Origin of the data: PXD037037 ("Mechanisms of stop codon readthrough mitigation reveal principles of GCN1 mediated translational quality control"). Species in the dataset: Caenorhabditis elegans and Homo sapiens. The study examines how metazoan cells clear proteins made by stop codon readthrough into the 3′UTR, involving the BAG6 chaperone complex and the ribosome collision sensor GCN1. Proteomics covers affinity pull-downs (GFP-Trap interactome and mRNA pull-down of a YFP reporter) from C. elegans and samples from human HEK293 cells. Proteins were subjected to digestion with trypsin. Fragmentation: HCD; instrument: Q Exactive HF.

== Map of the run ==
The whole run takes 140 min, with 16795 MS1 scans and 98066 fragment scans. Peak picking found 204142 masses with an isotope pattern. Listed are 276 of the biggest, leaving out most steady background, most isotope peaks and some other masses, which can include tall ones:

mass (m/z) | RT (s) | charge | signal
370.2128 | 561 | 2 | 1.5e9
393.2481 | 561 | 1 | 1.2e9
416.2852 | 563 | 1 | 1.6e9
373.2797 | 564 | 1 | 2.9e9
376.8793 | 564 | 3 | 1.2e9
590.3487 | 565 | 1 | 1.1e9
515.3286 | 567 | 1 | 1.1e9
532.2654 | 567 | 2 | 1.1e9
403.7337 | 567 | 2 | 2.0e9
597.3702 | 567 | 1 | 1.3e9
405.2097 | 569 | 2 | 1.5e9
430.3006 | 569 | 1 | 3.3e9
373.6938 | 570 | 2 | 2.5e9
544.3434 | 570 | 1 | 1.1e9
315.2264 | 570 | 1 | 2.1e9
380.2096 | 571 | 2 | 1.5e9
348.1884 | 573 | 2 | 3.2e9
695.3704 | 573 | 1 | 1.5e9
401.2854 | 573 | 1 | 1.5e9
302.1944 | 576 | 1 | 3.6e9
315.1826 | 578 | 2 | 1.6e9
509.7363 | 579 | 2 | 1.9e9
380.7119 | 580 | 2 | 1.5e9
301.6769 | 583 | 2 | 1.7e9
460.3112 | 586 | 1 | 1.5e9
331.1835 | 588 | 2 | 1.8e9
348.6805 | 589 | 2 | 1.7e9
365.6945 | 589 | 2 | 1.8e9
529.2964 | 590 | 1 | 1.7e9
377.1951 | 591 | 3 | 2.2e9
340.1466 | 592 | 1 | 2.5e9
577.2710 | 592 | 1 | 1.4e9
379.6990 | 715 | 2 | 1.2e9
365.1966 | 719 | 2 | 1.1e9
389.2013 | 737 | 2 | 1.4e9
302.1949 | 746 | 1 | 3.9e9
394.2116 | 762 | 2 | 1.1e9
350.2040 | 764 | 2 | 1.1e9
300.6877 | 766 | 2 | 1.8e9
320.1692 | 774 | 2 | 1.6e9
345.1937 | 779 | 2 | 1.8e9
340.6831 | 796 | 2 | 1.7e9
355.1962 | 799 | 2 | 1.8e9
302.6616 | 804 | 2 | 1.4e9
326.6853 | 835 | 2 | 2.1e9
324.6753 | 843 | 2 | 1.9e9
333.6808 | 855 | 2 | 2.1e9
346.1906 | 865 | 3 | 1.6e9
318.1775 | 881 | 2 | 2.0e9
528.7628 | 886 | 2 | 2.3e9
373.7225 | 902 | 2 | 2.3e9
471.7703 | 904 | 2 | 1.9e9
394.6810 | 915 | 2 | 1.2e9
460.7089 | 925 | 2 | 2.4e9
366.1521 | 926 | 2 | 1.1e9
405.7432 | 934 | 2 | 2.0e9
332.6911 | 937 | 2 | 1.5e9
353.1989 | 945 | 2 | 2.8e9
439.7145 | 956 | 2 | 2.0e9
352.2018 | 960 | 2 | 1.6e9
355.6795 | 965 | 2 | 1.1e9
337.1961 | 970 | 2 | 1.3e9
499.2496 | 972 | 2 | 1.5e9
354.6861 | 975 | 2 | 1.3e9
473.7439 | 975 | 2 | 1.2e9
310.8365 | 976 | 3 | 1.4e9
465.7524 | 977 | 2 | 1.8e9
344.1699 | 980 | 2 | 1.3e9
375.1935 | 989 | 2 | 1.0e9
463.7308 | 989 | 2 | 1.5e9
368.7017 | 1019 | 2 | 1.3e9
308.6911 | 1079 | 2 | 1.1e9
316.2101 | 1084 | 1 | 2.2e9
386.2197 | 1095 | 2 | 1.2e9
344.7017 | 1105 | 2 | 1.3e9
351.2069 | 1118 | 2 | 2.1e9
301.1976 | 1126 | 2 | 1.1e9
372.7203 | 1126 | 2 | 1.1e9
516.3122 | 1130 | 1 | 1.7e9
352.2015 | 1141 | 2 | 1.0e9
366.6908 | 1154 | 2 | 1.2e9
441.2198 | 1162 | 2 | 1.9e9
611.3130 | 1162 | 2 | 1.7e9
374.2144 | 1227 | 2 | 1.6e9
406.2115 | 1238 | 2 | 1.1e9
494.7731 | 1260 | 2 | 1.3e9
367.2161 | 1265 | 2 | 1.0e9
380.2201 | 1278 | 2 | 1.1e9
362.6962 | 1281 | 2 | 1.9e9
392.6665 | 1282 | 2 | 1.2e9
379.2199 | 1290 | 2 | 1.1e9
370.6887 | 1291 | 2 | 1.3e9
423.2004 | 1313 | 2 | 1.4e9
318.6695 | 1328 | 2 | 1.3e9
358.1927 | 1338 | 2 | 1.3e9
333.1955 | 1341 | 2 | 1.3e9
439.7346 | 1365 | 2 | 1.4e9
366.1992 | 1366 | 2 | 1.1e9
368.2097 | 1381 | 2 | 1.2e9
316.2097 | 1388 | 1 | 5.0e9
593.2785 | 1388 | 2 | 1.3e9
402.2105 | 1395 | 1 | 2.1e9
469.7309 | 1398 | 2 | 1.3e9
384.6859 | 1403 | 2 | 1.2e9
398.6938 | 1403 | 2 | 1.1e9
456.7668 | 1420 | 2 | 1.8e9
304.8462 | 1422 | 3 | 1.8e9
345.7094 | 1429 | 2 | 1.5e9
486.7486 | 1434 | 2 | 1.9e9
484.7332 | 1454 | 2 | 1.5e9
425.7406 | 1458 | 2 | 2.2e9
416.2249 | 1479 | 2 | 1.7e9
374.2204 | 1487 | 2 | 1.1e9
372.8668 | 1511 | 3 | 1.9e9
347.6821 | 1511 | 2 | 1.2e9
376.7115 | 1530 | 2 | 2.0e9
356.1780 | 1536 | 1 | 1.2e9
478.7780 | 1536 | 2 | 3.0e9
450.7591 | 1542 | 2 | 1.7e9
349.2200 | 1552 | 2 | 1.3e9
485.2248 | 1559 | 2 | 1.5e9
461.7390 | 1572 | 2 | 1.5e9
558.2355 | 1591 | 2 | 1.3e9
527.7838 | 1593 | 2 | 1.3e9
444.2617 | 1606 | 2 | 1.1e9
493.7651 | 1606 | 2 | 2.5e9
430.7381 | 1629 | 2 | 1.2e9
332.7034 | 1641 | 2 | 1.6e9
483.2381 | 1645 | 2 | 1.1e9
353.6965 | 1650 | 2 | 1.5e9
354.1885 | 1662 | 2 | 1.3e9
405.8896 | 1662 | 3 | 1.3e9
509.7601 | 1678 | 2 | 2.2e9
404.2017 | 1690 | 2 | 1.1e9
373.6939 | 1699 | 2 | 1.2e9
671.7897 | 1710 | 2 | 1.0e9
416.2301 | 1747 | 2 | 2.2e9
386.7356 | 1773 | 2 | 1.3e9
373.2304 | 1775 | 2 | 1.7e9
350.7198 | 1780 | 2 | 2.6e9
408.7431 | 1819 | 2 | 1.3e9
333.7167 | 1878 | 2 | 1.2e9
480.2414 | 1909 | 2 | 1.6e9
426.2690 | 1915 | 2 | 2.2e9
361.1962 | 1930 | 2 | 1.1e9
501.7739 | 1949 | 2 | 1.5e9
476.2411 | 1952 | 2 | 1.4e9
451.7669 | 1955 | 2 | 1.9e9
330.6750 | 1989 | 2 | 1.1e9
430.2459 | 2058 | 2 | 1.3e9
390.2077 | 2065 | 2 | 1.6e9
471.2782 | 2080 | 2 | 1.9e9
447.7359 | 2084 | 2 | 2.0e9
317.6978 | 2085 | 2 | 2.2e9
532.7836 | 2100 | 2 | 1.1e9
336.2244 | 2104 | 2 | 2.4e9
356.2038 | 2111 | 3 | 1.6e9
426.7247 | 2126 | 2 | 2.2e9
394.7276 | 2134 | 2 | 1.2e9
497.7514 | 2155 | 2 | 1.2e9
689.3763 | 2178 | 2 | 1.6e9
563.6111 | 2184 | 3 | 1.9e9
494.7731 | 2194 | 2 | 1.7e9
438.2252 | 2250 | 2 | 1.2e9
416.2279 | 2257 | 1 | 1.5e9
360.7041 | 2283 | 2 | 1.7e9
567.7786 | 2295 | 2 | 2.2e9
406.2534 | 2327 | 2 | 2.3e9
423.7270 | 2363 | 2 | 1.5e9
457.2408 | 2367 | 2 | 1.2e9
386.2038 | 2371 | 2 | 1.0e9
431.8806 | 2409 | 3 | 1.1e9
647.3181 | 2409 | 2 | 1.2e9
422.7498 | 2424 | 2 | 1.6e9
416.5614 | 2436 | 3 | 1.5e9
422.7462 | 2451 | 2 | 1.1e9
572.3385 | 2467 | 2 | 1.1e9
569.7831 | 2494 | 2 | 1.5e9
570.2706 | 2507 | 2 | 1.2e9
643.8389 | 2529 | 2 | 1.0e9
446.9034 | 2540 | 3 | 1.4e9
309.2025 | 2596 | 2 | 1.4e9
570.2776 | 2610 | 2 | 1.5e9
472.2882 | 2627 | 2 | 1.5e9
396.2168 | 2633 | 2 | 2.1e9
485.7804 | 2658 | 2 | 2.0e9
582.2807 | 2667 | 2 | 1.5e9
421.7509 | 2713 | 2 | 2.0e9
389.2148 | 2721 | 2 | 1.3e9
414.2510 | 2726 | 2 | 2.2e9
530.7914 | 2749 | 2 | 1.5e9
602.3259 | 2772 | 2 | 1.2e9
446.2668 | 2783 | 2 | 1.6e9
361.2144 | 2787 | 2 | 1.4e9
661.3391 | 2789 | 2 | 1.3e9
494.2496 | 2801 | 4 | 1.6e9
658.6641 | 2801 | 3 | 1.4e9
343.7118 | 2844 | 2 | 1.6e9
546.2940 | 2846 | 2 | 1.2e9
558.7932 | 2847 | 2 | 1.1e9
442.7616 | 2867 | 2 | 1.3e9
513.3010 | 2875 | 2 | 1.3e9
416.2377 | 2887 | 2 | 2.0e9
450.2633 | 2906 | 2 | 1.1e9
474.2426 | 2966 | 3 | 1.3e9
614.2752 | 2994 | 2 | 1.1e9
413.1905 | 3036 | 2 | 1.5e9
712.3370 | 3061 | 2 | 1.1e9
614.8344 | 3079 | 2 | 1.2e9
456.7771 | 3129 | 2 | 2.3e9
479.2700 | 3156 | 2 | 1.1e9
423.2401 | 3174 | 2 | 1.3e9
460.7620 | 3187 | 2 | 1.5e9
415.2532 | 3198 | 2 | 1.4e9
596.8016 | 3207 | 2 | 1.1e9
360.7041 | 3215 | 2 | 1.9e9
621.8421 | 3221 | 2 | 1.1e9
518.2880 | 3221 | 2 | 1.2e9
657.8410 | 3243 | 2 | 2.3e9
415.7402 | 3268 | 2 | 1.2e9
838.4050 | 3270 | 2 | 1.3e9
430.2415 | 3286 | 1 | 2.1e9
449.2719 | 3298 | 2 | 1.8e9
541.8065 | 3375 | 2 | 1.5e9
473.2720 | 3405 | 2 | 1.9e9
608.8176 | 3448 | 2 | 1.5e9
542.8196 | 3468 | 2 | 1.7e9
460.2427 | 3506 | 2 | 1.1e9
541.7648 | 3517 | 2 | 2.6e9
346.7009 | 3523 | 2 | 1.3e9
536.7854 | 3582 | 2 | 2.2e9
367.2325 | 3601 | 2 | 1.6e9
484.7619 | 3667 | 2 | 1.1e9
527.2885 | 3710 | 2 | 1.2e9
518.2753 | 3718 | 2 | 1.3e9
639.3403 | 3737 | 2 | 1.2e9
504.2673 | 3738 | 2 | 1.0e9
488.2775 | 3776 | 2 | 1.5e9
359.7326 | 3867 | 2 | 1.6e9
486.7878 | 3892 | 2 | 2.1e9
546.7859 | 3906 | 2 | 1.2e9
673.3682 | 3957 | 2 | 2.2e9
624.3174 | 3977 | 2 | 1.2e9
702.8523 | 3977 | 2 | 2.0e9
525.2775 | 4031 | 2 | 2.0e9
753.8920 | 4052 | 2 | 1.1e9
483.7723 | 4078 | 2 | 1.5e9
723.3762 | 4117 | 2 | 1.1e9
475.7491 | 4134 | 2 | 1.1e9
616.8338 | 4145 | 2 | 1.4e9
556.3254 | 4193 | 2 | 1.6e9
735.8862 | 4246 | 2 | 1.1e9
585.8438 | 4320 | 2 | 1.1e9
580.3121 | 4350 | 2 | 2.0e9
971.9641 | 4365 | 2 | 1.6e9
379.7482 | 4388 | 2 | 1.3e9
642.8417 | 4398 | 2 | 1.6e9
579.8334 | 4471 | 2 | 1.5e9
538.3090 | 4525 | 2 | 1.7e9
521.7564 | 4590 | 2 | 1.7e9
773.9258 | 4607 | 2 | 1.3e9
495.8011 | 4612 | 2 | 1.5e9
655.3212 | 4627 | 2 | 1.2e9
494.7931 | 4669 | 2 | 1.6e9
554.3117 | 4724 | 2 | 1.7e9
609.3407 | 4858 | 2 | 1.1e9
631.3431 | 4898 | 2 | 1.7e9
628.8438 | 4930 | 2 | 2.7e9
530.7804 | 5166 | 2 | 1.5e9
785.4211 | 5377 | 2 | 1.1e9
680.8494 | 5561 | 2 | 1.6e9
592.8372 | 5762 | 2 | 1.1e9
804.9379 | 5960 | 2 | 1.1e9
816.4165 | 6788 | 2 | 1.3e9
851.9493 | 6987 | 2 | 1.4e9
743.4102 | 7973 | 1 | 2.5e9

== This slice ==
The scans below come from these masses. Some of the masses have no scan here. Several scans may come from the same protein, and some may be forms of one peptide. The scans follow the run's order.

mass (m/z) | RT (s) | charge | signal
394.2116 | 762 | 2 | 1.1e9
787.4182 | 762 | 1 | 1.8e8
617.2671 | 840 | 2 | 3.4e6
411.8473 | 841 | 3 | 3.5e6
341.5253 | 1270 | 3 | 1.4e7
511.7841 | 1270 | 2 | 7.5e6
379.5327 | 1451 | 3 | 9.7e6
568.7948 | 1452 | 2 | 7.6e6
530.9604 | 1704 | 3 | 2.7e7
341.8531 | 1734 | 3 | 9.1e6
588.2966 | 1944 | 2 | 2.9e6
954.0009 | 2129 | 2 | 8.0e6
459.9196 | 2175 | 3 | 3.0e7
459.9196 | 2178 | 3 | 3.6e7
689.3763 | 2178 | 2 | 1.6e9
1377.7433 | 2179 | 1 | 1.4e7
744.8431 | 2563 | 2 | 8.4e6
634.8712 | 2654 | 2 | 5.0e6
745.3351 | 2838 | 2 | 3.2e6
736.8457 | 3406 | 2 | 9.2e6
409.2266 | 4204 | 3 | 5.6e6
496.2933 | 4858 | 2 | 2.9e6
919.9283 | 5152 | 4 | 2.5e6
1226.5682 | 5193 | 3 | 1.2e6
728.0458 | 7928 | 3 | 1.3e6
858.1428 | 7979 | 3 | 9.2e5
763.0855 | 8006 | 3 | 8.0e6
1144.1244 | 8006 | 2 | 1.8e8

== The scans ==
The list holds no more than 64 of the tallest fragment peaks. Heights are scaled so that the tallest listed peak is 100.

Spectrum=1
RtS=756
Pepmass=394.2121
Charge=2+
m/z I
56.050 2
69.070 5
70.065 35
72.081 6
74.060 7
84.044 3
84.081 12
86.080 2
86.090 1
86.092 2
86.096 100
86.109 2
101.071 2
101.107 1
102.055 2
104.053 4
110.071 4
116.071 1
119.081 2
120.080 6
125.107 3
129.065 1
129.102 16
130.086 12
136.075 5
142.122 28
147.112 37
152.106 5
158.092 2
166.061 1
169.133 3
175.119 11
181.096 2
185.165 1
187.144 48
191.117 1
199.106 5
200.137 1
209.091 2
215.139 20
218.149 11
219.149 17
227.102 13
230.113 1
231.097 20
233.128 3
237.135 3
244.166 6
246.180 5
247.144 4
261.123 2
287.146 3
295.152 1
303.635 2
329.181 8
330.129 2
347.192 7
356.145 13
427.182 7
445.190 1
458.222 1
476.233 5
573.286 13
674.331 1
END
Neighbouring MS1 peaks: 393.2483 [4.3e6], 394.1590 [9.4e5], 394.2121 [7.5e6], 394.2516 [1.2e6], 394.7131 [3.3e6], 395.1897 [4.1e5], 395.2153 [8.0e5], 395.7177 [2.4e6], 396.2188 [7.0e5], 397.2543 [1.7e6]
Proposed sequence: ITPEEAK, 0.99
Source protein: Small ribosomal subunit protein eS4, X isoform (RPS4X, P62701, Homo sapiens)
Fragment ions: y1 (147.112), y2 (218.149), y3 (347.192), y4 (476.233), y5 (573.286), y5^2 (287.146), y6 (674.331), b2 (215.139), y1-H2O (129.102), y1-NH3 (130.086), y2-H2O (200.137), y3-H2O (329.181), y4-H2O (458.222), a2 (187.144), int TP-H2O (181.096), int TP (199.106), int PE-H2O (209.091), int PE (227.102), int EEA (330.129), int PEE (356.145), int PEEA (427.182), Imm-P (70.065), Imm-T (74.060), Imm-E-H2O (84.044), Imm-K-NH3 (84.081), Imm-L/I (86.096), Imm-K (101.107), Imm-E (102.055)

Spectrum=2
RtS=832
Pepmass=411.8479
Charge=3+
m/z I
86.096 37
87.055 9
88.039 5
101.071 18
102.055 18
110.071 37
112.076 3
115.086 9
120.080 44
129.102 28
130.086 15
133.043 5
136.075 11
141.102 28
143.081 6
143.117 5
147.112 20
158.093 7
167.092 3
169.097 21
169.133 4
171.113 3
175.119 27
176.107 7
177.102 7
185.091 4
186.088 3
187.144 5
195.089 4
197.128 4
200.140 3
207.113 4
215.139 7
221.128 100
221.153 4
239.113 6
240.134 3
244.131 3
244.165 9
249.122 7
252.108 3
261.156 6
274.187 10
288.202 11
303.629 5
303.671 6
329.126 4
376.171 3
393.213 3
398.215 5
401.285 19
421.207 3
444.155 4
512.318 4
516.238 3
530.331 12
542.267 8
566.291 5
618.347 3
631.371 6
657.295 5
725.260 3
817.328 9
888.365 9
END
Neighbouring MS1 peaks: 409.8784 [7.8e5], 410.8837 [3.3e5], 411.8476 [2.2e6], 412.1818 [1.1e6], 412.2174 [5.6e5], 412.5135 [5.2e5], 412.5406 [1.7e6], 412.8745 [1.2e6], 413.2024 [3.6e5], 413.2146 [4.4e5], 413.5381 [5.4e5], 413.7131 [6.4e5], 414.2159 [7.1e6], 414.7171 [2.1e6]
Proposed sequence: TFPAC(cam)DGSHNK, 0.99
Source protein: CDGSH iron-sulfur domain-containing protein 2 (CISD2, Q8N5K1, Homo sapiens)
Fragment ions: y1 (147.112), y2 (261.156), y3 (398.215), y5 (542.267), y6 (657.295), y7 (817.328), y8 (888.365), b2 (249.122), y1-H2O (129.102), y1-NH3 (130.086), y2-NH3 (244.131), a2 (221.128), int PAC(cam) (329.126), int PAC(cam)D (444.155), Imm-N (87.055), Imm-D (88.039), Imm-H (110.071), Imm-F (120.080), Imm-C(cam) (133.043)

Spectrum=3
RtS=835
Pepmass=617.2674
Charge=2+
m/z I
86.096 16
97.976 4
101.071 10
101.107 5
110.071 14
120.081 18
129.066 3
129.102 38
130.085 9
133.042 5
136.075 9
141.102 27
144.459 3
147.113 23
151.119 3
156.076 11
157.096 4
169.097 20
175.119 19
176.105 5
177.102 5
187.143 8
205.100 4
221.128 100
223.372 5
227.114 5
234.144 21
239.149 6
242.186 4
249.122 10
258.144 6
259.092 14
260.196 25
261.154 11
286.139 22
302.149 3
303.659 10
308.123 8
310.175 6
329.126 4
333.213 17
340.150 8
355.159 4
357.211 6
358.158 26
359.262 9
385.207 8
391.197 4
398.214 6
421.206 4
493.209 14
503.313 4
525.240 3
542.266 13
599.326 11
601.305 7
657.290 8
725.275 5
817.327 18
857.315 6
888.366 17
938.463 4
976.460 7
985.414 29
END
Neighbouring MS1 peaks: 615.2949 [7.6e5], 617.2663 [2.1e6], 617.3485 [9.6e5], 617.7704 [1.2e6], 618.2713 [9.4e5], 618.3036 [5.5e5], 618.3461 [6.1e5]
Same neutral mass as scan 2, in a different charge state and at about the same time. Shared peaks include that scan's b2, y1, y2, y3, y5, y6, y7 and y8.
Proposed sequence: TFPAC(cam)DGSHNK, 0.99
Source protein: CDGSH iron-sulfur domain-containing protein 2 (CISD2, Q8N5K1, Homo sapiens)
Fragment ions: y1 (147.113), y2 (261.154), y3 (398.214), y5 (542.266), y6 (657.290), y7 (817.327), y8 (888.366), y9 (985.414), y9^2 (493.209), b2 (249.122), y1-H2O (129.102), y1-NH3 (130.085), y5-NH3 (525.240), a2 (221.128), int PAC(cam) (329.126), Imm-K (101.107), Imm-H (110.071), Imm-F (120.081), Imm-C(cam) (133.042)

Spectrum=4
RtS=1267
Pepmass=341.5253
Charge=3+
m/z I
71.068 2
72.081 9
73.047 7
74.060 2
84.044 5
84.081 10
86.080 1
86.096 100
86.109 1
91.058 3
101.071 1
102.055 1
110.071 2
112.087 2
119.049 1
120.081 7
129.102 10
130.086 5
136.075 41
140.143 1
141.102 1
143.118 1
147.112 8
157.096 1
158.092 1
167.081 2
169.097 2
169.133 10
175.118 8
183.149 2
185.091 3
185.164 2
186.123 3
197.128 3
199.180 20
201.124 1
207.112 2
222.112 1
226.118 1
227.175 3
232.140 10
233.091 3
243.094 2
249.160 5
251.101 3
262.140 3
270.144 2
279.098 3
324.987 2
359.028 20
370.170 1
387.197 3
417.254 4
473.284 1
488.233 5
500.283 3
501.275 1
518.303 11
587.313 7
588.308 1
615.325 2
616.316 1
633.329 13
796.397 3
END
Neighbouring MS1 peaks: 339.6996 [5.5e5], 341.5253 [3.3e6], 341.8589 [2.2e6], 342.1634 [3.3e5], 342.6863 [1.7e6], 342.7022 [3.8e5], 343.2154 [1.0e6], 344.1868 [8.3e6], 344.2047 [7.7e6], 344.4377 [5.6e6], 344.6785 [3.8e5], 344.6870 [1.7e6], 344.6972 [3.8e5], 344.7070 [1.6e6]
Proposed sequence: LIYDTK(cam)GR, 0.90
Source protein: Small ribosomal subunit protein eS4, X isoform (RPS4X, P62701, Homo sapiens)
Fragment ions: y1 (175.118), y2 (232.140), y3 (417.254), y4 (518.303), y5 (633.329), y6 (796.397), b2 (227.175), y1-NH3 (158.092), y4-NH3 (501.275), a2 (199.180), int YD-CO (251.101), int YD (279.098), Imm-T (74.060), Imm-L/I (86.096), Imm-R-NH3 (112.087), Imm-Y (136.075)

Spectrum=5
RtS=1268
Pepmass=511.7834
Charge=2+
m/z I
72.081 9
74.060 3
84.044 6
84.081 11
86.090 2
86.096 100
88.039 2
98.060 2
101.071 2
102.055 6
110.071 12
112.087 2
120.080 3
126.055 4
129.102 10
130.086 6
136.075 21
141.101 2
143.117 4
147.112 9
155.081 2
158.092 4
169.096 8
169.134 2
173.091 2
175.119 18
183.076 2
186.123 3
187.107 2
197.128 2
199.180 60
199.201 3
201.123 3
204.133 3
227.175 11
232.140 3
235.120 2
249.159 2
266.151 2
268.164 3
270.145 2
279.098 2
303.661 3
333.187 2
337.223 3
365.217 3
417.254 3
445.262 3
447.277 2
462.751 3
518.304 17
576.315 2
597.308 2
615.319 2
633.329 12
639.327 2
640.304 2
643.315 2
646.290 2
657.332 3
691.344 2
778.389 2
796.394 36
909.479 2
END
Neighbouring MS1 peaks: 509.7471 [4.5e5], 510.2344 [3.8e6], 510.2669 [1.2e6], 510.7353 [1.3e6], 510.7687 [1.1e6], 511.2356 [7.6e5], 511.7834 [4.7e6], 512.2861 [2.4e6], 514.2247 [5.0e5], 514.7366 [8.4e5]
The same neutral mass as scan 4, at another charge and at about the same time. Shared peaks include that scan's b2, y1, y2, y3, y4, y5 and y6.
Proposed sequence: LIYDTK(cam)GR, 0.90
Source protein: Small ribosomal subunit protein eS4, X isoform (RPS4X, P62701, Homo sapiens)
Fragment ions: y1 (175.119), y2 (232.140), y3 (417.254), y4 (518.304), y5 (633.329), y6 (796.394), y7 (909.479), b2 (227.175), y1-NH3 (158.092), y5-H2O (615.319), y6-H2O (778.389), a2 (199.180), int YD (279.098), Imm-T (74.060), Imm-L/I (86.096), Imm-D (88.039), Imm-R-NH3 (112.087), Imm-Y (136.075)

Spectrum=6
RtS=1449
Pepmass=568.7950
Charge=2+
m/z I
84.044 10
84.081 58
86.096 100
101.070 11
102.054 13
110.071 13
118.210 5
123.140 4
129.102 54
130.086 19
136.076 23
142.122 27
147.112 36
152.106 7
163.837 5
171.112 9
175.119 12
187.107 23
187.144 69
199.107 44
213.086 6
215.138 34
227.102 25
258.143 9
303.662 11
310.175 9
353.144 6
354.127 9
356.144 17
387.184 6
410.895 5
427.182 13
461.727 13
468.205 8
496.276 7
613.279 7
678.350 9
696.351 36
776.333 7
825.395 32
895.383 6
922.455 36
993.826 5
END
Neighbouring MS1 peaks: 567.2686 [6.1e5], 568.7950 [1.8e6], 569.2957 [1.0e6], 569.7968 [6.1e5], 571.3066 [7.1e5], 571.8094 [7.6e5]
Compared with scan 1, the neutral mass is about 349.17 Da heavier. Recurring here: that scan's b2 and y1. Moved by the same mass, divided by the ion's charge: scan 1's y3 to 696.351 (y5 here), y4 to 825.395 (y6 here), y5 to 922.455 (y7 here), y5^2 to 461.727 (y7^2 here).
Proposed sequence: ITPEEAK(cm)YK, 0.75
Source protein: Small ribosomal subunit protein eS4, X isoform (RPS4X, P62701, Homo sapiens), if the peptide is right
Fragment ions: y1 (147.112), y2 (310.175), y3 (496.276), y5 (696.351), y6 (825.395), y7 (922.455), y7^2 (461.727), b2 (215.138), y1-H2O (129.102), y1-NH3 (130.086), y5-H2O (678.350), a2 (187.144), int TP-CO (171.112), int TP (199.107), int PE (227.102), int AK(cm) (258.143), int PEE (356.144), int EAK(cm) (387.184), int PEEA (427.182), int PEEAK(cm) (613.279), Imm-E-H2O (84.044), Imm-K-NH3 (84.081), Imm-L/I (86.096), Imm-E (102.054), Imm-Y (136.076)

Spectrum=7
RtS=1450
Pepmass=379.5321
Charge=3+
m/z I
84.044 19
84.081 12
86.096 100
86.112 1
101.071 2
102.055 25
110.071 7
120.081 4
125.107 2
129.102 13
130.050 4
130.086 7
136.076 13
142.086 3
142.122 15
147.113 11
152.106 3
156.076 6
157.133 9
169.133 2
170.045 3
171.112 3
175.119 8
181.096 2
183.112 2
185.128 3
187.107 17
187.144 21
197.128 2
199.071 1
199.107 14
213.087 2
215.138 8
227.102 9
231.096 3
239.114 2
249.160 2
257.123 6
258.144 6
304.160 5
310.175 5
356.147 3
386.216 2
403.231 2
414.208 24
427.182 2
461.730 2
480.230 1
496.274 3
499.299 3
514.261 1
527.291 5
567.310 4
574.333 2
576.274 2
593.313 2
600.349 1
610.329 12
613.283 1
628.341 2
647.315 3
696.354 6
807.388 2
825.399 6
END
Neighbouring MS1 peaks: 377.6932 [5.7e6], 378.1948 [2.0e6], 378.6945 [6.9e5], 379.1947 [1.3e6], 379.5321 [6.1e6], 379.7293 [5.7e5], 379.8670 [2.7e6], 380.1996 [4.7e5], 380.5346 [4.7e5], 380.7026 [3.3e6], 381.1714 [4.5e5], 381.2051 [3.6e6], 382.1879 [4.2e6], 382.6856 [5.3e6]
Relative to scan 1, the neutral mass is about 349.16 Da heavier. Recurring here: scan 1's b2 and y1. Moved by the same mass, divided by the ion's charge: that scan's y2 to 567.310 (y4 here), y3 to 696.354 (y5 here), y4 to 825.399 (y6 here), y5^2 to 461.730 (y7^2 here).
Proposed sequence: ITPEEAK(cm)YK, 0.75
Source protein: Small ribosomal subunit protein eS4, X isoform (RPS4X, P62701, Homo sapiens), if the peptide is right
Fragment ions: y1 (147.113), y2 (310.175), y3 (496.274), y4 (567.310), y5 (696.354), y6 (825.399), y7^2 (461.730), b2 (215.138), b7^2 (414.208), y1-H2O (129.102), y1-NH3 (130.086), y6-H2O (807.388), b2-H2O (197.128), a2 (187.144), int TP-CO (171.112), int TP-H2O (181.096), int TP (199.107), int PE (227.102), int AK(cm) (258.144), int PEEA (427.182), int PEEAK(cm) (613.283), Imm-E-H2O (84.044), Imm-K-NH3 (84.081), Imm-L/I (86.096), Imm-E (102.055), Imm-Y (136.076)

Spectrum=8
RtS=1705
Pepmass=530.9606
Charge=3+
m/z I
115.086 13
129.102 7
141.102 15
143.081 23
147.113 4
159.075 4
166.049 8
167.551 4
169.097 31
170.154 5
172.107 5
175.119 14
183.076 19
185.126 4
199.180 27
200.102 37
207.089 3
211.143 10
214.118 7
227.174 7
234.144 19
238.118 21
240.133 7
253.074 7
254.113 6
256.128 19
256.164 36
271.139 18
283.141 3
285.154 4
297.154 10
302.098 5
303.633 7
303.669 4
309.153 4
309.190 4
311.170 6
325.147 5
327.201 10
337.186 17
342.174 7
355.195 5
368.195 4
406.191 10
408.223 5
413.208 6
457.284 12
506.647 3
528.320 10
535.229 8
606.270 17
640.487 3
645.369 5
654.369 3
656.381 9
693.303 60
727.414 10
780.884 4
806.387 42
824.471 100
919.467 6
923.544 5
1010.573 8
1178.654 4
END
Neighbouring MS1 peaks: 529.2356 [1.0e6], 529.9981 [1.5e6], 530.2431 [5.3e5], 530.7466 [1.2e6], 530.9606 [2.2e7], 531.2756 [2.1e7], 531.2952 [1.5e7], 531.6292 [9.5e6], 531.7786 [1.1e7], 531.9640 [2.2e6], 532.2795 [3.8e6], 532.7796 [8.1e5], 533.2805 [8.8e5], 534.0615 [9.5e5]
Proposed sequence: AQAAAPASVPAQAPK(cam)R, 0.75
Source protein: Large ribosomal subunit protein eL29 (RPL29, P47914, Homo sapiens), if the peptide is right
Fragment ions: y1 (175.119), y3 (457.284), y4 (528.320), y5 (656.381), y6 (727.414), y7 (824.471), y8 (923.544), y9 (1010.573), y11 (1178.654), b2 (200.102), b3 (271.139), b4 (342.174), b5 (413.208), b2-NH3 (183.076), b3-NH3 (254.113), b4-NH3 (325.147), a2 (172.107), int AAA (214.118), int PAS-H2O (238.118), int AAP (240.133), int PAS (256.128), int PAQ (297.154), int AAAP (311.170), int PASV (355.195)

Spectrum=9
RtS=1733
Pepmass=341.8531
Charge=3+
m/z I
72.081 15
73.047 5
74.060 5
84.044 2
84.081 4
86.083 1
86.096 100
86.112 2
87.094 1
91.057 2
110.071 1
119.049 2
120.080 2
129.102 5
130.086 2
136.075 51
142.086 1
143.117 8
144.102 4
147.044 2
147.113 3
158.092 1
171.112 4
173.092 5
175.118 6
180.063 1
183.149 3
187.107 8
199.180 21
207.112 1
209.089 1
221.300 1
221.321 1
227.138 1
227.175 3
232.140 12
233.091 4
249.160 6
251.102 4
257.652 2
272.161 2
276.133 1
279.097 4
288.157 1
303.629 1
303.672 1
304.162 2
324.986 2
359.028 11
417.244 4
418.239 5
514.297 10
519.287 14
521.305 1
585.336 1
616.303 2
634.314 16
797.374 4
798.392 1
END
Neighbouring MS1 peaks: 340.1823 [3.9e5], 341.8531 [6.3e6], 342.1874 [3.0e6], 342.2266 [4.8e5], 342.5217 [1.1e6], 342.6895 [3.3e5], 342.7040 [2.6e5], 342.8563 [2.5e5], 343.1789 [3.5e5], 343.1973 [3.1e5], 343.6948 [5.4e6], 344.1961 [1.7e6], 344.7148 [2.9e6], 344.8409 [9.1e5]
Compared with scan 4, this peptide measures about 0.98 Da heavier. Shared peaks include that scan's b2, y1 and y2. Moved by the same mass: that scan's y3 to 418.239, y4 to 519.287, y5 to 634.314, y6 to 797.374.
Proposed sequence: LIYDTK(cm)GR, 0.75
Source protein: Small ribosomal subunit protein eS4, X isoform (RPS4X, P62701, Homo sapiens), if the peptide is right
Fragment ions: y1 (175.118), y2 (232.140), y3 (418.239), y4 (519.287), y5 (634.314), y6 (797.374), b2 (227.175), y1-NH3 (158.092), y5-H2O (616.303), a2 (199.180), int YD-CO (251.102), int YD (279.097), int TK(cm) (288.157), Imm-T (74.060), Imm-L/I (86.096), Imm-Y (136.075)

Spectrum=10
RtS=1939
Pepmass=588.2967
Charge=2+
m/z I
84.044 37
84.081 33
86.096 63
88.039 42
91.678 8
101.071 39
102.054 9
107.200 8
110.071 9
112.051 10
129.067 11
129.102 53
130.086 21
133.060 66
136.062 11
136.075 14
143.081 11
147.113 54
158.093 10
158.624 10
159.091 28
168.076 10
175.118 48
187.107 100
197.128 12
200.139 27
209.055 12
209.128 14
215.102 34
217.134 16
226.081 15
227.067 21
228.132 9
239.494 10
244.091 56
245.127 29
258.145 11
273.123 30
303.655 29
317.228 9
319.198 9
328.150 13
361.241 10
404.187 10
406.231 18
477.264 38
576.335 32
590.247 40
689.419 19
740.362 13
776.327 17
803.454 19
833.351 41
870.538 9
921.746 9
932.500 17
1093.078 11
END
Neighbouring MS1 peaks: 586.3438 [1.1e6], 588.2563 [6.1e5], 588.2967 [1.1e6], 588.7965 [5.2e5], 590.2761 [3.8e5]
Proposed sequence: DQENLVASTAK, 0.99
Source protein: Zinc finger and BTB domain-containing protein 11 (ZBTB11, O95625, Homo sapiens)
Fragment ions: y1 (147.113), y3 (319.198), y4 (406.231), y5 (477.264), y6 (576.335), y7 (689.419), y8 (803.454), y9 (932.500), b2 (244.091), y1-H2O (129.102), y1-NH3 (130.086), y2-H2O (200.139), b2-H2O (226.081), b2-NH3 (227.067), a1 (88.039), int VAS (258.145), Imm-E-H2O (84.044), Imm-K-NH3 (84.081), Imm-L/I (86.096), Imm-Q (101.071), Imm-E (102.054)

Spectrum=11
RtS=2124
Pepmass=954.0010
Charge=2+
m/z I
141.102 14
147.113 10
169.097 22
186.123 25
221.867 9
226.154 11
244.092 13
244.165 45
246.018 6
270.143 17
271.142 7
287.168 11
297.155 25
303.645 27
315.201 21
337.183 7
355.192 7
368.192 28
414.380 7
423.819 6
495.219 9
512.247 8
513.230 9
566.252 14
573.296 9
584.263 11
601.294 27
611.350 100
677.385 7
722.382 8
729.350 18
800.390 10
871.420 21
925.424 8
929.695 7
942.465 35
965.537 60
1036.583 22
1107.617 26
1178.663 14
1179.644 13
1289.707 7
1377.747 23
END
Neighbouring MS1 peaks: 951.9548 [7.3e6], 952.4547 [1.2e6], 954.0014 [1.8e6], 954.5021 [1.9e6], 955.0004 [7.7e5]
Proposed sequence: DQTK(cam)AQAAAPASVPAQAPK, 0.70
Source protein: Large ribosomal subunit protein eL29 (RPL29, P47914, Homo sapiens), if the peptide is right
Fragment ions: y1 (147.113), y2 (244.165), y3 (315.201), y6 (611.350), y10 (965.537), y11 (1036.583), y12 (1107.617), y13 (1178.663), y15 (1377.747), b2 (244.092), b5 (601.294), b6 (729.350), b7 (800.390), b8 (871.420), b9 (942.465), y2-H2O (226.154), b4-H2O (512.247), b4-NH3 (513.230), b5-NH3 (584.263), b9-NH3 (925.424), a5 (573.296), int AP-CO (141.102), int AP (169.097), int AQA (271.142), int PAQ (297.155), int PAQA (368.192)

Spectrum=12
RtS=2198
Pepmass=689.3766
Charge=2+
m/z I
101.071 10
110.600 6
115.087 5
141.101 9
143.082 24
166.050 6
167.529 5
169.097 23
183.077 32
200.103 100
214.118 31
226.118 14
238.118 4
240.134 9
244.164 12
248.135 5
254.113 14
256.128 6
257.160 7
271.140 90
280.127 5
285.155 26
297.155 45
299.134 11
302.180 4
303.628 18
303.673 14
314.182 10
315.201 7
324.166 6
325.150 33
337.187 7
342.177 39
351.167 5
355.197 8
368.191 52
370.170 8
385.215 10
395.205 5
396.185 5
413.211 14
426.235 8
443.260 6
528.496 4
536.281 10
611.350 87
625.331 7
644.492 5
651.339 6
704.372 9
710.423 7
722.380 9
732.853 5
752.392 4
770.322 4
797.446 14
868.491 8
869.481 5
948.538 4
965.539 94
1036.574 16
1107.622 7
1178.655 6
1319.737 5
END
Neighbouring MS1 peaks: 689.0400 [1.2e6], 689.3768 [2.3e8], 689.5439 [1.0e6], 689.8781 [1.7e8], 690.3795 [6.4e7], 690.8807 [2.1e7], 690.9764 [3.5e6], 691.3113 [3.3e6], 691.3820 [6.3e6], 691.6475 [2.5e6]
Proposed sequence: AQAAAPASVPAQAPK, 0.99
Source protein: Large ribosomal subunit protein eL29 (RPL29, P47914, Homo sapiens)
Fragment ions: y2 (244.164), y3 (315.201), y4 (443.260), y6 (611.350), y7 (710.423), y8 (797.446), y9 (868.491), y10 (965.539), y11 (1036.574), y12 (1107.622), y13 (1178.655), b2 (200.103), b3 (271.140), b4 (342.177), b5 (413.211), y4-NH3 (426.235), b2-NH3 (183.077), b3-NH3 (254.113), b4-H2O (324.166), b4-NH3 (325.150), b5-H2O (395.205), b5-NH3 (396.185), a4 (314.182), int AA-CO (115.087), int AP-CO (141.101), int AA (143.082), int AP (169.097), int AAA (214.118), int PAS-H2O (238.118), int AAP (240.134), int PAS (256.128), int PAQ (297.155), int PASV (355.197), int PAQA (368.191), Imm-Q (101.071)

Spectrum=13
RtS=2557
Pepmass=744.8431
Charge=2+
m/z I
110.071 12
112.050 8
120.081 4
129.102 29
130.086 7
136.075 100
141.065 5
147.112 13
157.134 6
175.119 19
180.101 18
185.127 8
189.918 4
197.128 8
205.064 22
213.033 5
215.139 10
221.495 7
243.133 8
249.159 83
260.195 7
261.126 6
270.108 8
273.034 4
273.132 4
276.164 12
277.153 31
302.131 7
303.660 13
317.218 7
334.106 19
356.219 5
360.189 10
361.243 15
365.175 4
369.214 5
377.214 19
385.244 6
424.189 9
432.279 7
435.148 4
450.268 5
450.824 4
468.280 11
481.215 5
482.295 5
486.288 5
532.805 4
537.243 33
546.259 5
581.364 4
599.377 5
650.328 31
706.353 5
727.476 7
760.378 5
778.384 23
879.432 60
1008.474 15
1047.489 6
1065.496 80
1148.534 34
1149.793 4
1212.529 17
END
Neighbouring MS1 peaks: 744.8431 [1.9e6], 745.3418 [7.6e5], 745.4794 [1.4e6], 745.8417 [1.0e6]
Proposed sequence: YLM(ox)GETQLC(cam)TTR, 0.99
Source protein: rRNA-processing protein UTP23 homolog (UTP23, Q9BRU9, Homo sapiens)
Fragment ions: y1 (175.119), y2 (276.164), y3 (377.214), y4 (537.243), y5 (650.328), y6 (778.384), y7 (879.432), y8 (1008.474), y9 (1065.496), y10 (1212.529), b2 (277.153), b3 (424.189), y3-NH3 (360.189), y6-H2O (760.378), y9-H2O (1047.489), y10-CH4SO (1148.534), a2 (249.159), int M(ox)G (205.064), int LM(ox) (261.126), int M(ox)GE (334.106), Imm-Y (136.075)

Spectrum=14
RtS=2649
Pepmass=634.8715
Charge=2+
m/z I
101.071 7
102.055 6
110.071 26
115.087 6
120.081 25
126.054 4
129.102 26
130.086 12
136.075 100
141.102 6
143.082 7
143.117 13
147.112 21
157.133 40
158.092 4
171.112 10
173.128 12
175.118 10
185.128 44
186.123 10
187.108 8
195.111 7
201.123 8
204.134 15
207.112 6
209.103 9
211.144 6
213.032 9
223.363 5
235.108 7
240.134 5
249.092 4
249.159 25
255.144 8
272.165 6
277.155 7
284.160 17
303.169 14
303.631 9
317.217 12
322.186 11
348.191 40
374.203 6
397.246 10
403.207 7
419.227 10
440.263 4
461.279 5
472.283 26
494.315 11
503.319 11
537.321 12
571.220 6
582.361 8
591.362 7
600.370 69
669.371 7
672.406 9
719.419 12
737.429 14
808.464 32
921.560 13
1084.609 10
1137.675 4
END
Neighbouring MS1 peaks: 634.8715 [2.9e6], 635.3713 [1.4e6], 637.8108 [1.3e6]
Proposed sequence: LAYIAHPK(cm)LGK, 0.75
Source protein: Large ribosomal subunit protein eL29 (RPL29, P47914, Homo sapiens), if the peptide is right
Fragment ions: y1 (147.112), y2 (204.134), y3 (317.217), y4 (503.319), y5 (600.370), y6 (737.429), y7 (808.464), y8 (921.560), y9 (1084.609), b2 (185.128), b3 (348.191), b4 (461.279), b6 (669.371), y1-H2O (129.102), y1-NH3 (130.086), y2-H2O (186.123), y2-NH3 (187.108), a2 (157.133), int LG-CO (143.117), int LG (171.112), int AY-CO (207.112), int AH (209.103), int AY (235.108), int YI-CO (249.159), int YI (277.155), int PK(cm) (284.160), int IAH (322.186), int PK(cm)L (397.246), int AYIA (419.227), Imm-H (110.071), Imm-Y (136.075)

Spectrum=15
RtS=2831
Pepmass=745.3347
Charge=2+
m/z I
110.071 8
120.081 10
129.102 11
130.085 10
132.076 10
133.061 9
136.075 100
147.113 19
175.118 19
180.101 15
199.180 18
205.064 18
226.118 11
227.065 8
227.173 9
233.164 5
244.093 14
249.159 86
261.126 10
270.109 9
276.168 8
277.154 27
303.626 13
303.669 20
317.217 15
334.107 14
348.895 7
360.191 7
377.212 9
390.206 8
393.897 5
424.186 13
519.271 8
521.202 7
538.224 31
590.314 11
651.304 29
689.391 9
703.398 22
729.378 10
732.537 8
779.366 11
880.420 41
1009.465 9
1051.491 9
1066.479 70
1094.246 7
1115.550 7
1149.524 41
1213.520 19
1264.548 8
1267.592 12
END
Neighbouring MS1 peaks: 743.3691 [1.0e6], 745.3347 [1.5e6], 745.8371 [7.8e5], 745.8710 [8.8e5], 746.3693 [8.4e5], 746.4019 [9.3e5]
Compared with scan 13, this peptide measures about 0.98 Da heavier. Shared peaks include scan 13's b2, b3, y1, y2 and y3. Moved by the same mass: that scan's y6 to 779.366, y7 to 880.420, y8 to 1009.465, y9 to 1066.479, y10 to 1213.520.
Proposed sequence: YLM(ox)GETQ(deam)LC(cam)TTR, 0.70
Source protein: rRNA-processing protein UTP23 homolog (UTP23, Q9BRU9, Homo sapiens), if the peptide is right
Fragment ions: y1 (175.118), y2 (276.168), y3 (377.212), y6 (779.366), y7 (880.420), y8 (1009.465), y9 (1066.479), y10 (1213.520), b2 (277.154), b3 (424.186), y3-NH3 (360.191), y10-CH4SO (1149.524), a2 (249.159), int M(ox)G (205.064), int LM(ox) (261.126), int M(ox)GE (334.107), Imm-Y (136.075)

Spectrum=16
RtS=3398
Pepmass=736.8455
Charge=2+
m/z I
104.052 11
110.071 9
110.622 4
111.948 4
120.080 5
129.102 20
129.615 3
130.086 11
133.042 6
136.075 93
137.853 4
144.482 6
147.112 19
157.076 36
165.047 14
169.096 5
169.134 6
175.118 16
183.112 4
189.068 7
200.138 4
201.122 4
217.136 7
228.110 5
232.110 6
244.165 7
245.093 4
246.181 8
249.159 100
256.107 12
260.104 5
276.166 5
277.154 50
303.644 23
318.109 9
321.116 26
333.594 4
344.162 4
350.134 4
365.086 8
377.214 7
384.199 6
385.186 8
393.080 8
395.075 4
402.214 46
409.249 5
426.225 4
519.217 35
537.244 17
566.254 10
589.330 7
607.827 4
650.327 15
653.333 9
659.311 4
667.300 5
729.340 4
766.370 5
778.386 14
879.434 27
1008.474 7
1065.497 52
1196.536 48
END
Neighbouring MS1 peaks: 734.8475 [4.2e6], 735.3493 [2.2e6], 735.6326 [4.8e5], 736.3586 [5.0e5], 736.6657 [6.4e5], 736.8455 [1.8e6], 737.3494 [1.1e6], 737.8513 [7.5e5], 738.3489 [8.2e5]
Relative to scan 13, this peptide measures about 16.00 Da lighter. Recurring here: scan 13's y2, y3, y4, y5, y6, y7, y8 and y9. Shifted by that mass: scan 13's y10 to 1196.536.
Proposed sequence: YLMGETQLC(cam)TTR, 0.99
Source protein: rRNA-processing protein UTP23 homolog (UTP23, Q9BRU9, Homo sapiens)
Fragment ions: y1 (175.118), y2 (276.166), y3 (377.214), y4 (537.244), y5 (650.327), y6 (778.386), y7 (879.434), y8 (1008.474), y9 (1065.497), y10 (1196.536), b2 (277.154), a2 (249.159), int MG (189.068), int MGE (318.109), Imm-M (104.052), Imm-C(cam) (133.042), Imm-Y (136.075)

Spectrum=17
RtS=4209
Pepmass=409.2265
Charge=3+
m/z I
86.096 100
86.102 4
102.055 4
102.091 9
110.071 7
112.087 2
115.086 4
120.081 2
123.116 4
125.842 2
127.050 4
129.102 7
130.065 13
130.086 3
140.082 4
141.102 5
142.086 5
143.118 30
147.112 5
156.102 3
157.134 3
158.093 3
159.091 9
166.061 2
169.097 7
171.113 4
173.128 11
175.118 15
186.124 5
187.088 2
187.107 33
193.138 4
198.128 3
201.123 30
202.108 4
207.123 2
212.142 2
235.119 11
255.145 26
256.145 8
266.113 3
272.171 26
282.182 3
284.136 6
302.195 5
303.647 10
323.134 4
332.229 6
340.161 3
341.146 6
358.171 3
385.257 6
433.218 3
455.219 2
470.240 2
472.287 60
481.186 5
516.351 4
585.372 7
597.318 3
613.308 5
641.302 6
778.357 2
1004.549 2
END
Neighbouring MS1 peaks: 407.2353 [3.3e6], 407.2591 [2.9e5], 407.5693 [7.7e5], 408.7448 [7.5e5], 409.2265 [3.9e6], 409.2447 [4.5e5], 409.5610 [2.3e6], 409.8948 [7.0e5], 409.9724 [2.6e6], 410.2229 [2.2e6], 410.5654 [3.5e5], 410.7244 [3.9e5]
Proposed sequence: GNK(cm)PWISLPR, 0.70
Source protein: Small ribosomal subunit protein eS4, X isoform (RPS4X, P62701, Homo sapiens) (or a close relative), if the peptide is right
Fragment ions: y1 (175.118), y2 (272.171), y3 (385.257), y4 (472.287), y5 (585.372), b3 (358.171), b4 (455.219), b5 (641.302), y1-NH3 (158.093), y2-NH3 (255.145), b3-H2O (340.161), b3-NH3 (341.146), a5 (613.308), int IS-CO (173.128), int IS (201.123), int PW-CO (256.145), int PW (284.136), int K(cm)PW (470.240), Imm-L/I (86.096), Imm-R-NH3 (112.087), Imm-W (159.091)

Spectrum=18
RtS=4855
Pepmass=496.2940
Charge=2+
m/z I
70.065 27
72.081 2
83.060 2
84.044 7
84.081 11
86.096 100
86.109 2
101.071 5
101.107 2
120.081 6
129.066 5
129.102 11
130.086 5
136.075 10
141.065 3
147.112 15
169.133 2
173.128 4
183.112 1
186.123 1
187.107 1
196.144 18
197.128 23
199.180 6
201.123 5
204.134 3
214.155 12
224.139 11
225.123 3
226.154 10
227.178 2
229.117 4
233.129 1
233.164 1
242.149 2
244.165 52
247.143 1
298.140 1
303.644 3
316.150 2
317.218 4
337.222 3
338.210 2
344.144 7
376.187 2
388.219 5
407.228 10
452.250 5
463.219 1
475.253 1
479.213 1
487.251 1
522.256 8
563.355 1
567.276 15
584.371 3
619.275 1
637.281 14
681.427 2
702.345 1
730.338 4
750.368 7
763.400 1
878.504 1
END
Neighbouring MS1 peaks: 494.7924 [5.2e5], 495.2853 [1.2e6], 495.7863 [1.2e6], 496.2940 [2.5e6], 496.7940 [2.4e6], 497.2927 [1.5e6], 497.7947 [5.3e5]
Proposed sequence: LSN(deam)IFVIGK, 0.95
Source protein: Small ribosomal subunit protein eS4, X isoform (RPS4X, P62701, Homo sapiens)
Fragment ions: y1 (147.112), y2 (204.134), y3 (317.218), y5 (563.355), y8 (878.504), b2 (201.123), b3 (316.150), y1-H2O (129.102), y1-NH3 (130.086), y2-H2O (186.123), y2-NH3 (187.107), b2-H2O (183.112), b3-H2O (298.140), a2 (173.128), int N(deam)IF (376.187), int SN(deam)IF (463.219), int N(deam)IFV (475.253), Imm-V (72.081), Imm-K-NH3 (84.081), Imm-L/I (86.096), Imm-K (101.107), Imm-F (120.081)

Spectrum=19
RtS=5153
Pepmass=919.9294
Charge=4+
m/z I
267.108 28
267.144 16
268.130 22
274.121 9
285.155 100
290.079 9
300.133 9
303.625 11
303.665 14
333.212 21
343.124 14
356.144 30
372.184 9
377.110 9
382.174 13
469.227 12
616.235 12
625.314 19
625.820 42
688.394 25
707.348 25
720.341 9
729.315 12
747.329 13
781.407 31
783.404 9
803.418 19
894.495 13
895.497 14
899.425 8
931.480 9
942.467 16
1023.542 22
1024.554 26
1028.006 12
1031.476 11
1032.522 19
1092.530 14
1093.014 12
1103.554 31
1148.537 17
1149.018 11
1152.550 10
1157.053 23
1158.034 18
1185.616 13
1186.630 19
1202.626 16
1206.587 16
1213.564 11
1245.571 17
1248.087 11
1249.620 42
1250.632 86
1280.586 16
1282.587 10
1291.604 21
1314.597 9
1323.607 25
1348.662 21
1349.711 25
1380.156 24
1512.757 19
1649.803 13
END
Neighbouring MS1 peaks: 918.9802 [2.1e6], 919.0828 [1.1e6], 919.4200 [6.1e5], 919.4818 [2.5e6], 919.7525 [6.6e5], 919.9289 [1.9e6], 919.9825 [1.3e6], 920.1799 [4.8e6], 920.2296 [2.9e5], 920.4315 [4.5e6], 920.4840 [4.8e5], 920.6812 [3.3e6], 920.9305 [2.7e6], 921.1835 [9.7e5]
Proposed sequence: NAVSGSEC(cam)LLSM(ox)VEEGNPHHYFVATQDQNLSVK, 0.99
Source protein: rRNA-processing protein UTP23 homolog (UTP23, Q9BRU9, Homo sapiens)
Fragment ions: y3 (333.212), y6 (688.394), y7 (803.418), y8 (931.480), y9 (1032.522), y10 (1103.554), y11 (1202.626), y12 (1349.711), y13 (1512.757), y14 (1649.803), y16^2 (942.467), y18^2 (1028.006), y19^2 (1092.530), y20^2 (1157.053), y21^2 (1206.587), y23^2 (1323.607), y24^2 (1380.156), b3 (285.155), b4 (372.184), b10 (1031.476), y11-NH3 (1185.616), y20-NH3^2 (1148.537), y23-CH4SO^2 (1291.604), b3-H2O (267.144), b3-NH3 (268.130), b24-NH3^2 (1314.597), int C(cam)L (274.121), int EC(cam) (290.079), int SEC(cam) (377.110)

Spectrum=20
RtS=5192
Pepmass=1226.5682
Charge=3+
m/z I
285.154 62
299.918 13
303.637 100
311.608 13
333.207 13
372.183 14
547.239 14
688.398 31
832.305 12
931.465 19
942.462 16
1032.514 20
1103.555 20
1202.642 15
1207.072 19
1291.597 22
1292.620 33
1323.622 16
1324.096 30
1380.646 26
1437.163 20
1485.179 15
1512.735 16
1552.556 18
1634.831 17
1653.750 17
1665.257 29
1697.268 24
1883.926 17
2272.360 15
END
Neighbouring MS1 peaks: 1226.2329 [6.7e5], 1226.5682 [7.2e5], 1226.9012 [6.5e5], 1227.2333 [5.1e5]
Compared with scan 19, this peptide measures about 0.99 Da heavier. The peaks in common include that scan's y3, y6, y8, y9, y10, y11, y13 and y16^2. Moved by the same mass, divided by the ion's charge: scan 19's y21^2 to 1207.072, y23^2 to 1324.096, y24^2 to 1380.646.
Proposed sequence: NAVSGSEC(cam)LLSM(ox)VEEGN(deam)PHHYFVATQDQNLSVK, 0.80
Source protein: rRNA-processing protein UTP23 homolog (UTP23, Q9BRU9, Homo sapiens), if the peptide is right
Fragment ions: y3 (333.207), y6 (688.398), y8 (931.465), y9 (1032.514), y10 (1103.555), y11 (1202.642), y13 (1512.735), y16 (1883.926), y16^2 (942.462), y21^2 (1207.072), y23^2 (1324.096), y24^2 (1380.646), y25^2 (1437.163), y29^2 (1653.750), y30^2 (1697.268), b3 (285.154), b4 (372.183), y30-CH4SO^2 (1665.257)

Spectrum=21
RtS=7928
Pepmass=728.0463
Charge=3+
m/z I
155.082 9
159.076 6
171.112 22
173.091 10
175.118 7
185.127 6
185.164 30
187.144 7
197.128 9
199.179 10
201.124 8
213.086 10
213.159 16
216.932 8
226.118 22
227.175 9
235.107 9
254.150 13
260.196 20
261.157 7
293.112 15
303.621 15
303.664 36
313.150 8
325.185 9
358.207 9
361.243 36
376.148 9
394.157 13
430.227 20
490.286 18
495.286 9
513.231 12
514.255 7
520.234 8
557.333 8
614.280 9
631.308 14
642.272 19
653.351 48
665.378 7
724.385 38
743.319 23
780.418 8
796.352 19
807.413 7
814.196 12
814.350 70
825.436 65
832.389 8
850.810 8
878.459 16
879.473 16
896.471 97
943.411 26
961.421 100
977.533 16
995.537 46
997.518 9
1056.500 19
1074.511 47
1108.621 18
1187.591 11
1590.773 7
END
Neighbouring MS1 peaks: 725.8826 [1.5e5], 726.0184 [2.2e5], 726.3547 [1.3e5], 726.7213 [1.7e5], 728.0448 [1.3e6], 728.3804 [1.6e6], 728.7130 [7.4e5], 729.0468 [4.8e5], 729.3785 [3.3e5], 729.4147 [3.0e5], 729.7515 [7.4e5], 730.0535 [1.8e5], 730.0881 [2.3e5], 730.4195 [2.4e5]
Proposed sequence: TPQSAEEAFLLVATAYETLK, 0.99
Source protein: DnaJ homolog subfamily C member 25 (DNAJC25, Q9H1X3, Homo sapiens)
Fragment ions: y2 (260.196), y3 (361.243), y4 (490.286), y5 (653.351), y6 (724.385), y7 (825.436), y8 (896.471), y9 (995.537), y10 (1108.621), b6 (614.280), b7 (743.319), b8 (814.350), b9 (961.421), b10 (1074.511), b11 (1187.591), y8-H2O (878.459), y9-H2O (977.533), b8-H2O (796.352), b9-H2O (943.411), b10-H2O (1056.500), a2 (171.112), int AT-H2O (155.082), int SA (159.076), int AT (173.091), int LV-CO (185.164), int LL-CO (199.179), int LV (213.159), int PQ (226.118), int LL (227.175), int AY (235.107), int FL (261.157), int YE (293.112), int PQS (313.150), int YET-H2O (376.148), int YET (394.157), int PQSAE (513.231), int PQSAEE (642.272)

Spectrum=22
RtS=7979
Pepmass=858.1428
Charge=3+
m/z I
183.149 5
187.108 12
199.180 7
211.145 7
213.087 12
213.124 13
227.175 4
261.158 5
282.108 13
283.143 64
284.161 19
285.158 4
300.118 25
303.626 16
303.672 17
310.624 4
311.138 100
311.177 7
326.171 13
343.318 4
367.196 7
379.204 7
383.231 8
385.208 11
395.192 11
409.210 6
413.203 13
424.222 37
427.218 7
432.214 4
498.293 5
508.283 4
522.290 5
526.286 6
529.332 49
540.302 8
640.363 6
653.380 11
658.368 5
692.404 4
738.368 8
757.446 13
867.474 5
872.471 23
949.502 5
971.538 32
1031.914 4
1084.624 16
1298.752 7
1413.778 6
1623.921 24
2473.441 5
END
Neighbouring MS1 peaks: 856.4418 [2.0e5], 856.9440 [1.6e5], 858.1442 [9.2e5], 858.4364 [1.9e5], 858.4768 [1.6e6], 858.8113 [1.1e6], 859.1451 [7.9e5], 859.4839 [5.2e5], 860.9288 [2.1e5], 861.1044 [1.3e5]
Proposed sequence: YFILPDSLPLDTLLVDVEPK(cm)VK, 0.55 or YFILPDSLPLDTLLVDVEPKVK(cm), 0.15
Source protein: Small nuclear ribonucleoprotein Sm D1 (SNRPD1, P62314, Homo sapiens), if the peptide is right
Fragment ions for the first candidate: y4 (529.332), y5 (658.368), y6 (757.446), y7 (872.471), y8 (971.538), y9 (1084.624), y11 (1298.752), y12 (1413.778), y14 (1623.921), b2 (311.138), b3 (424.222), b8 (949.502), y5-H2O (640.363), a2 (283.143), int LP-CO (183.149), int IL-CO (199.180), int LP (211.145), int PD (213.087), int IL (227.175), int FI (261.158), int PDS-H2O (282.108), int PK(cm) (284.161), int PDS (300.118), int LPD (326.171), int PK(cm)V (383.231), int EPK(cm)-H2O (395.192), int EPK(cm) (413.203), int PLDT (427.218), int PLDTL (540.302)

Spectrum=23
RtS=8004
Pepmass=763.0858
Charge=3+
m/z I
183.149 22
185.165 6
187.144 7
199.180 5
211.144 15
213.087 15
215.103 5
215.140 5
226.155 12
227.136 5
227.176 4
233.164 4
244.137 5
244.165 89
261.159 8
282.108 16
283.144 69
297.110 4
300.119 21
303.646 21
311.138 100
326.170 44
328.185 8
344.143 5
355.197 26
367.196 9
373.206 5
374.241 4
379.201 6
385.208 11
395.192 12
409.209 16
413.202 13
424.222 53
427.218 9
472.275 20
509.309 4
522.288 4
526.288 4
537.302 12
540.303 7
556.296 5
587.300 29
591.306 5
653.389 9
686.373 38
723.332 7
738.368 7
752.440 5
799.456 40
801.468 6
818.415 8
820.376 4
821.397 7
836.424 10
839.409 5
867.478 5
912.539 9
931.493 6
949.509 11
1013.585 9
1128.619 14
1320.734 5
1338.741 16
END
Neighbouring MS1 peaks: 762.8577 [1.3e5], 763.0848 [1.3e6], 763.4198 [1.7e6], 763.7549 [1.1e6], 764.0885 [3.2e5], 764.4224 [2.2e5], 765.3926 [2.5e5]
Proposed sequence: YFILPDSLPLDTLLVDVEPK, 0.99
Source protein: Small nuclear ribonucleoprotein Sm D1 (SNRPD1, P62314, Homo sapiens)
Fragment ions: y2 (244.165), y3 (373.206), y4 (472.275), y5 (587.300), y6 (686.373), y7 (799.456), y8 (912.539), y9 (1013.585), y10 (1128.619), y12 (1338.741), b2 (311.138), b3 (424.222), b4 (537.302), b7 (836.424), b8 (949.509), y2-H2O (226.155), y2-NH3 (227.136), y3-H2O (355.197), y10-NH3^2 (556.296), y12-H2O (1320.734), y16-NH3^2 (867.478), b7-H2O (818.415), b8-H2O (931.493), a2 (283.144), a4 (509.309), int LP-CO (183.149), int TL-CO (187.144), int IL-CO (199.180), int LP (211.144), int PD (213.087), int VD (215.103), int TL (215.140), int IL (227.176), int FI-CO (233.164), int FI (261.159), int PDS-H2O (282.108), int PDS (300.119), int LPD (326.170), int LVD (328.185), int DVE (344.143), int FIL (374.241), int LPDS (413.202), int PLDT (427.218), int PLDTL (540.303), int PLDTLL (653.389)

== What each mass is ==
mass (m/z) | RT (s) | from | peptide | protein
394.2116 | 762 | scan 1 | ITPEEAK | RPS4X
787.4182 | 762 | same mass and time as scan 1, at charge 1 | ITPEEAK | RPS4X
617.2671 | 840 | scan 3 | TFPAC(cam)DGSHNK | CISD2
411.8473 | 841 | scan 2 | TFPAC(cam)DGSHNK | CISD2
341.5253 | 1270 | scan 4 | LIYDTK(cam)GR | RPS4X
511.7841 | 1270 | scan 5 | LIYDTK(cam)GR | RPS4X
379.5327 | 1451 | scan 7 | ITPEEAK(cm)YK (uncertain) | RPS4X, if the peptide is right
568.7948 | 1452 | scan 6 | ITPEEAK(cm)YK (uncertain) | RPS4X, if the peptide is right
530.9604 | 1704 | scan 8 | AQAAAPASVPAQAPK(cam)R (uncertain) | RPL29, if the peptide is right
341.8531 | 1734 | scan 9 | LIYDTK(cm)GR (uncertain) | RPS4X, if the peptide is right
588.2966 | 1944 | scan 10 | DQENLVASTAK | ZBTB11
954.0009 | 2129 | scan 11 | DQTK(cam)AQAAAPASVPAQAPK (uncertain) | RPL29, if the peptide is right
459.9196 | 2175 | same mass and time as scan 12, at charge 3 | AQAAAPASVPAQAPK | RPL29
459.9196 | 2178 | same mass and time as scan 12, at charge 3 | AQAAAPASVPAQAPK | RPL29
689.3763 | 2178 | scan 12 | AQAAAPASVPAQAPK | RPL29
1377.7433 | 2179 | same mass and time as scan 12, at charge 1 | AQAAAPASVPAQAPK | RPL29
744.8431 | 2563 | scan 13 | YLM(ox)GETQLC(cam)TTR | UTP23
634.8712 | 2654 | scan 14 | LAYIAHPK(cm)LGK (uncertain) | RPL29, if the peptide is right
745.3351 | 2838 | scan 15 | YLM(ox)GETQ(deam)LC(cam)TTR (uncertain) | UTP23, if the peptide is right
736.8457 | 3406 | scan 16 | YLMGETQLC(cam)TTR | UTP23
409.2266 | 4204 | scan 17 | GNK(cm)PWISLPR (uncertain) | RPS4X (or a close relative), if the peptide is right
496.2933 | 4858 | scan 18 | LSN(deam)IFVIGK | RPS4X
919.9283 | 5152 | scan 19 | NAVSGSEC(cam)LLSM(ox)VEEGNPHHYFVATQDQNLSVK | UTP23
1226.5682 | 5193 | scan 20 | NAVSGSEC(cam)LLSM(ox)VEEGN(deam)PHHYFVATQDQNLSVK (uncertain) | UTP23, if the peptide is right
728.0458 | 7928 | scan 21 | TPQSAEEAFLLVATAYETLK | DNAJC25
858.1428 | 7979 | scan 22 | YFILPDSLPLDTLLVDVEPK(cm)VK (uncertain) | SNRPD1, if the peptide is right
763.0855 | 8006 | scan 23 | YFILPDSLPLDTLLVDVEPK | SNRPD1
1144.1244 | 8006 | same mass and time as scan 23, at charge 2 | YFILPDSLPLDTLLVDVEPK | SNRPD1

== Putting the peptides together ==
- Scans 1, 4, 5 and 18: 3 peptides of Small ribosomal subunit protein eS4, X isoform (RPS4X, P62701, Homo sapiens). These scans cover residues 101-108, 114-120 and 222-230 of its 263 residues. Scans 6, 7, 9 and 17 may belong here too.
- Scans 13, 16 and 19: 2 peptides of rRNA-processing protein UTP23 homolog (UTP23, Q9BRU9, Homo sapiens). These scans cover residues 52-63 and 96-128 of its 249 residues. Scans 15 and 20 may belong here too.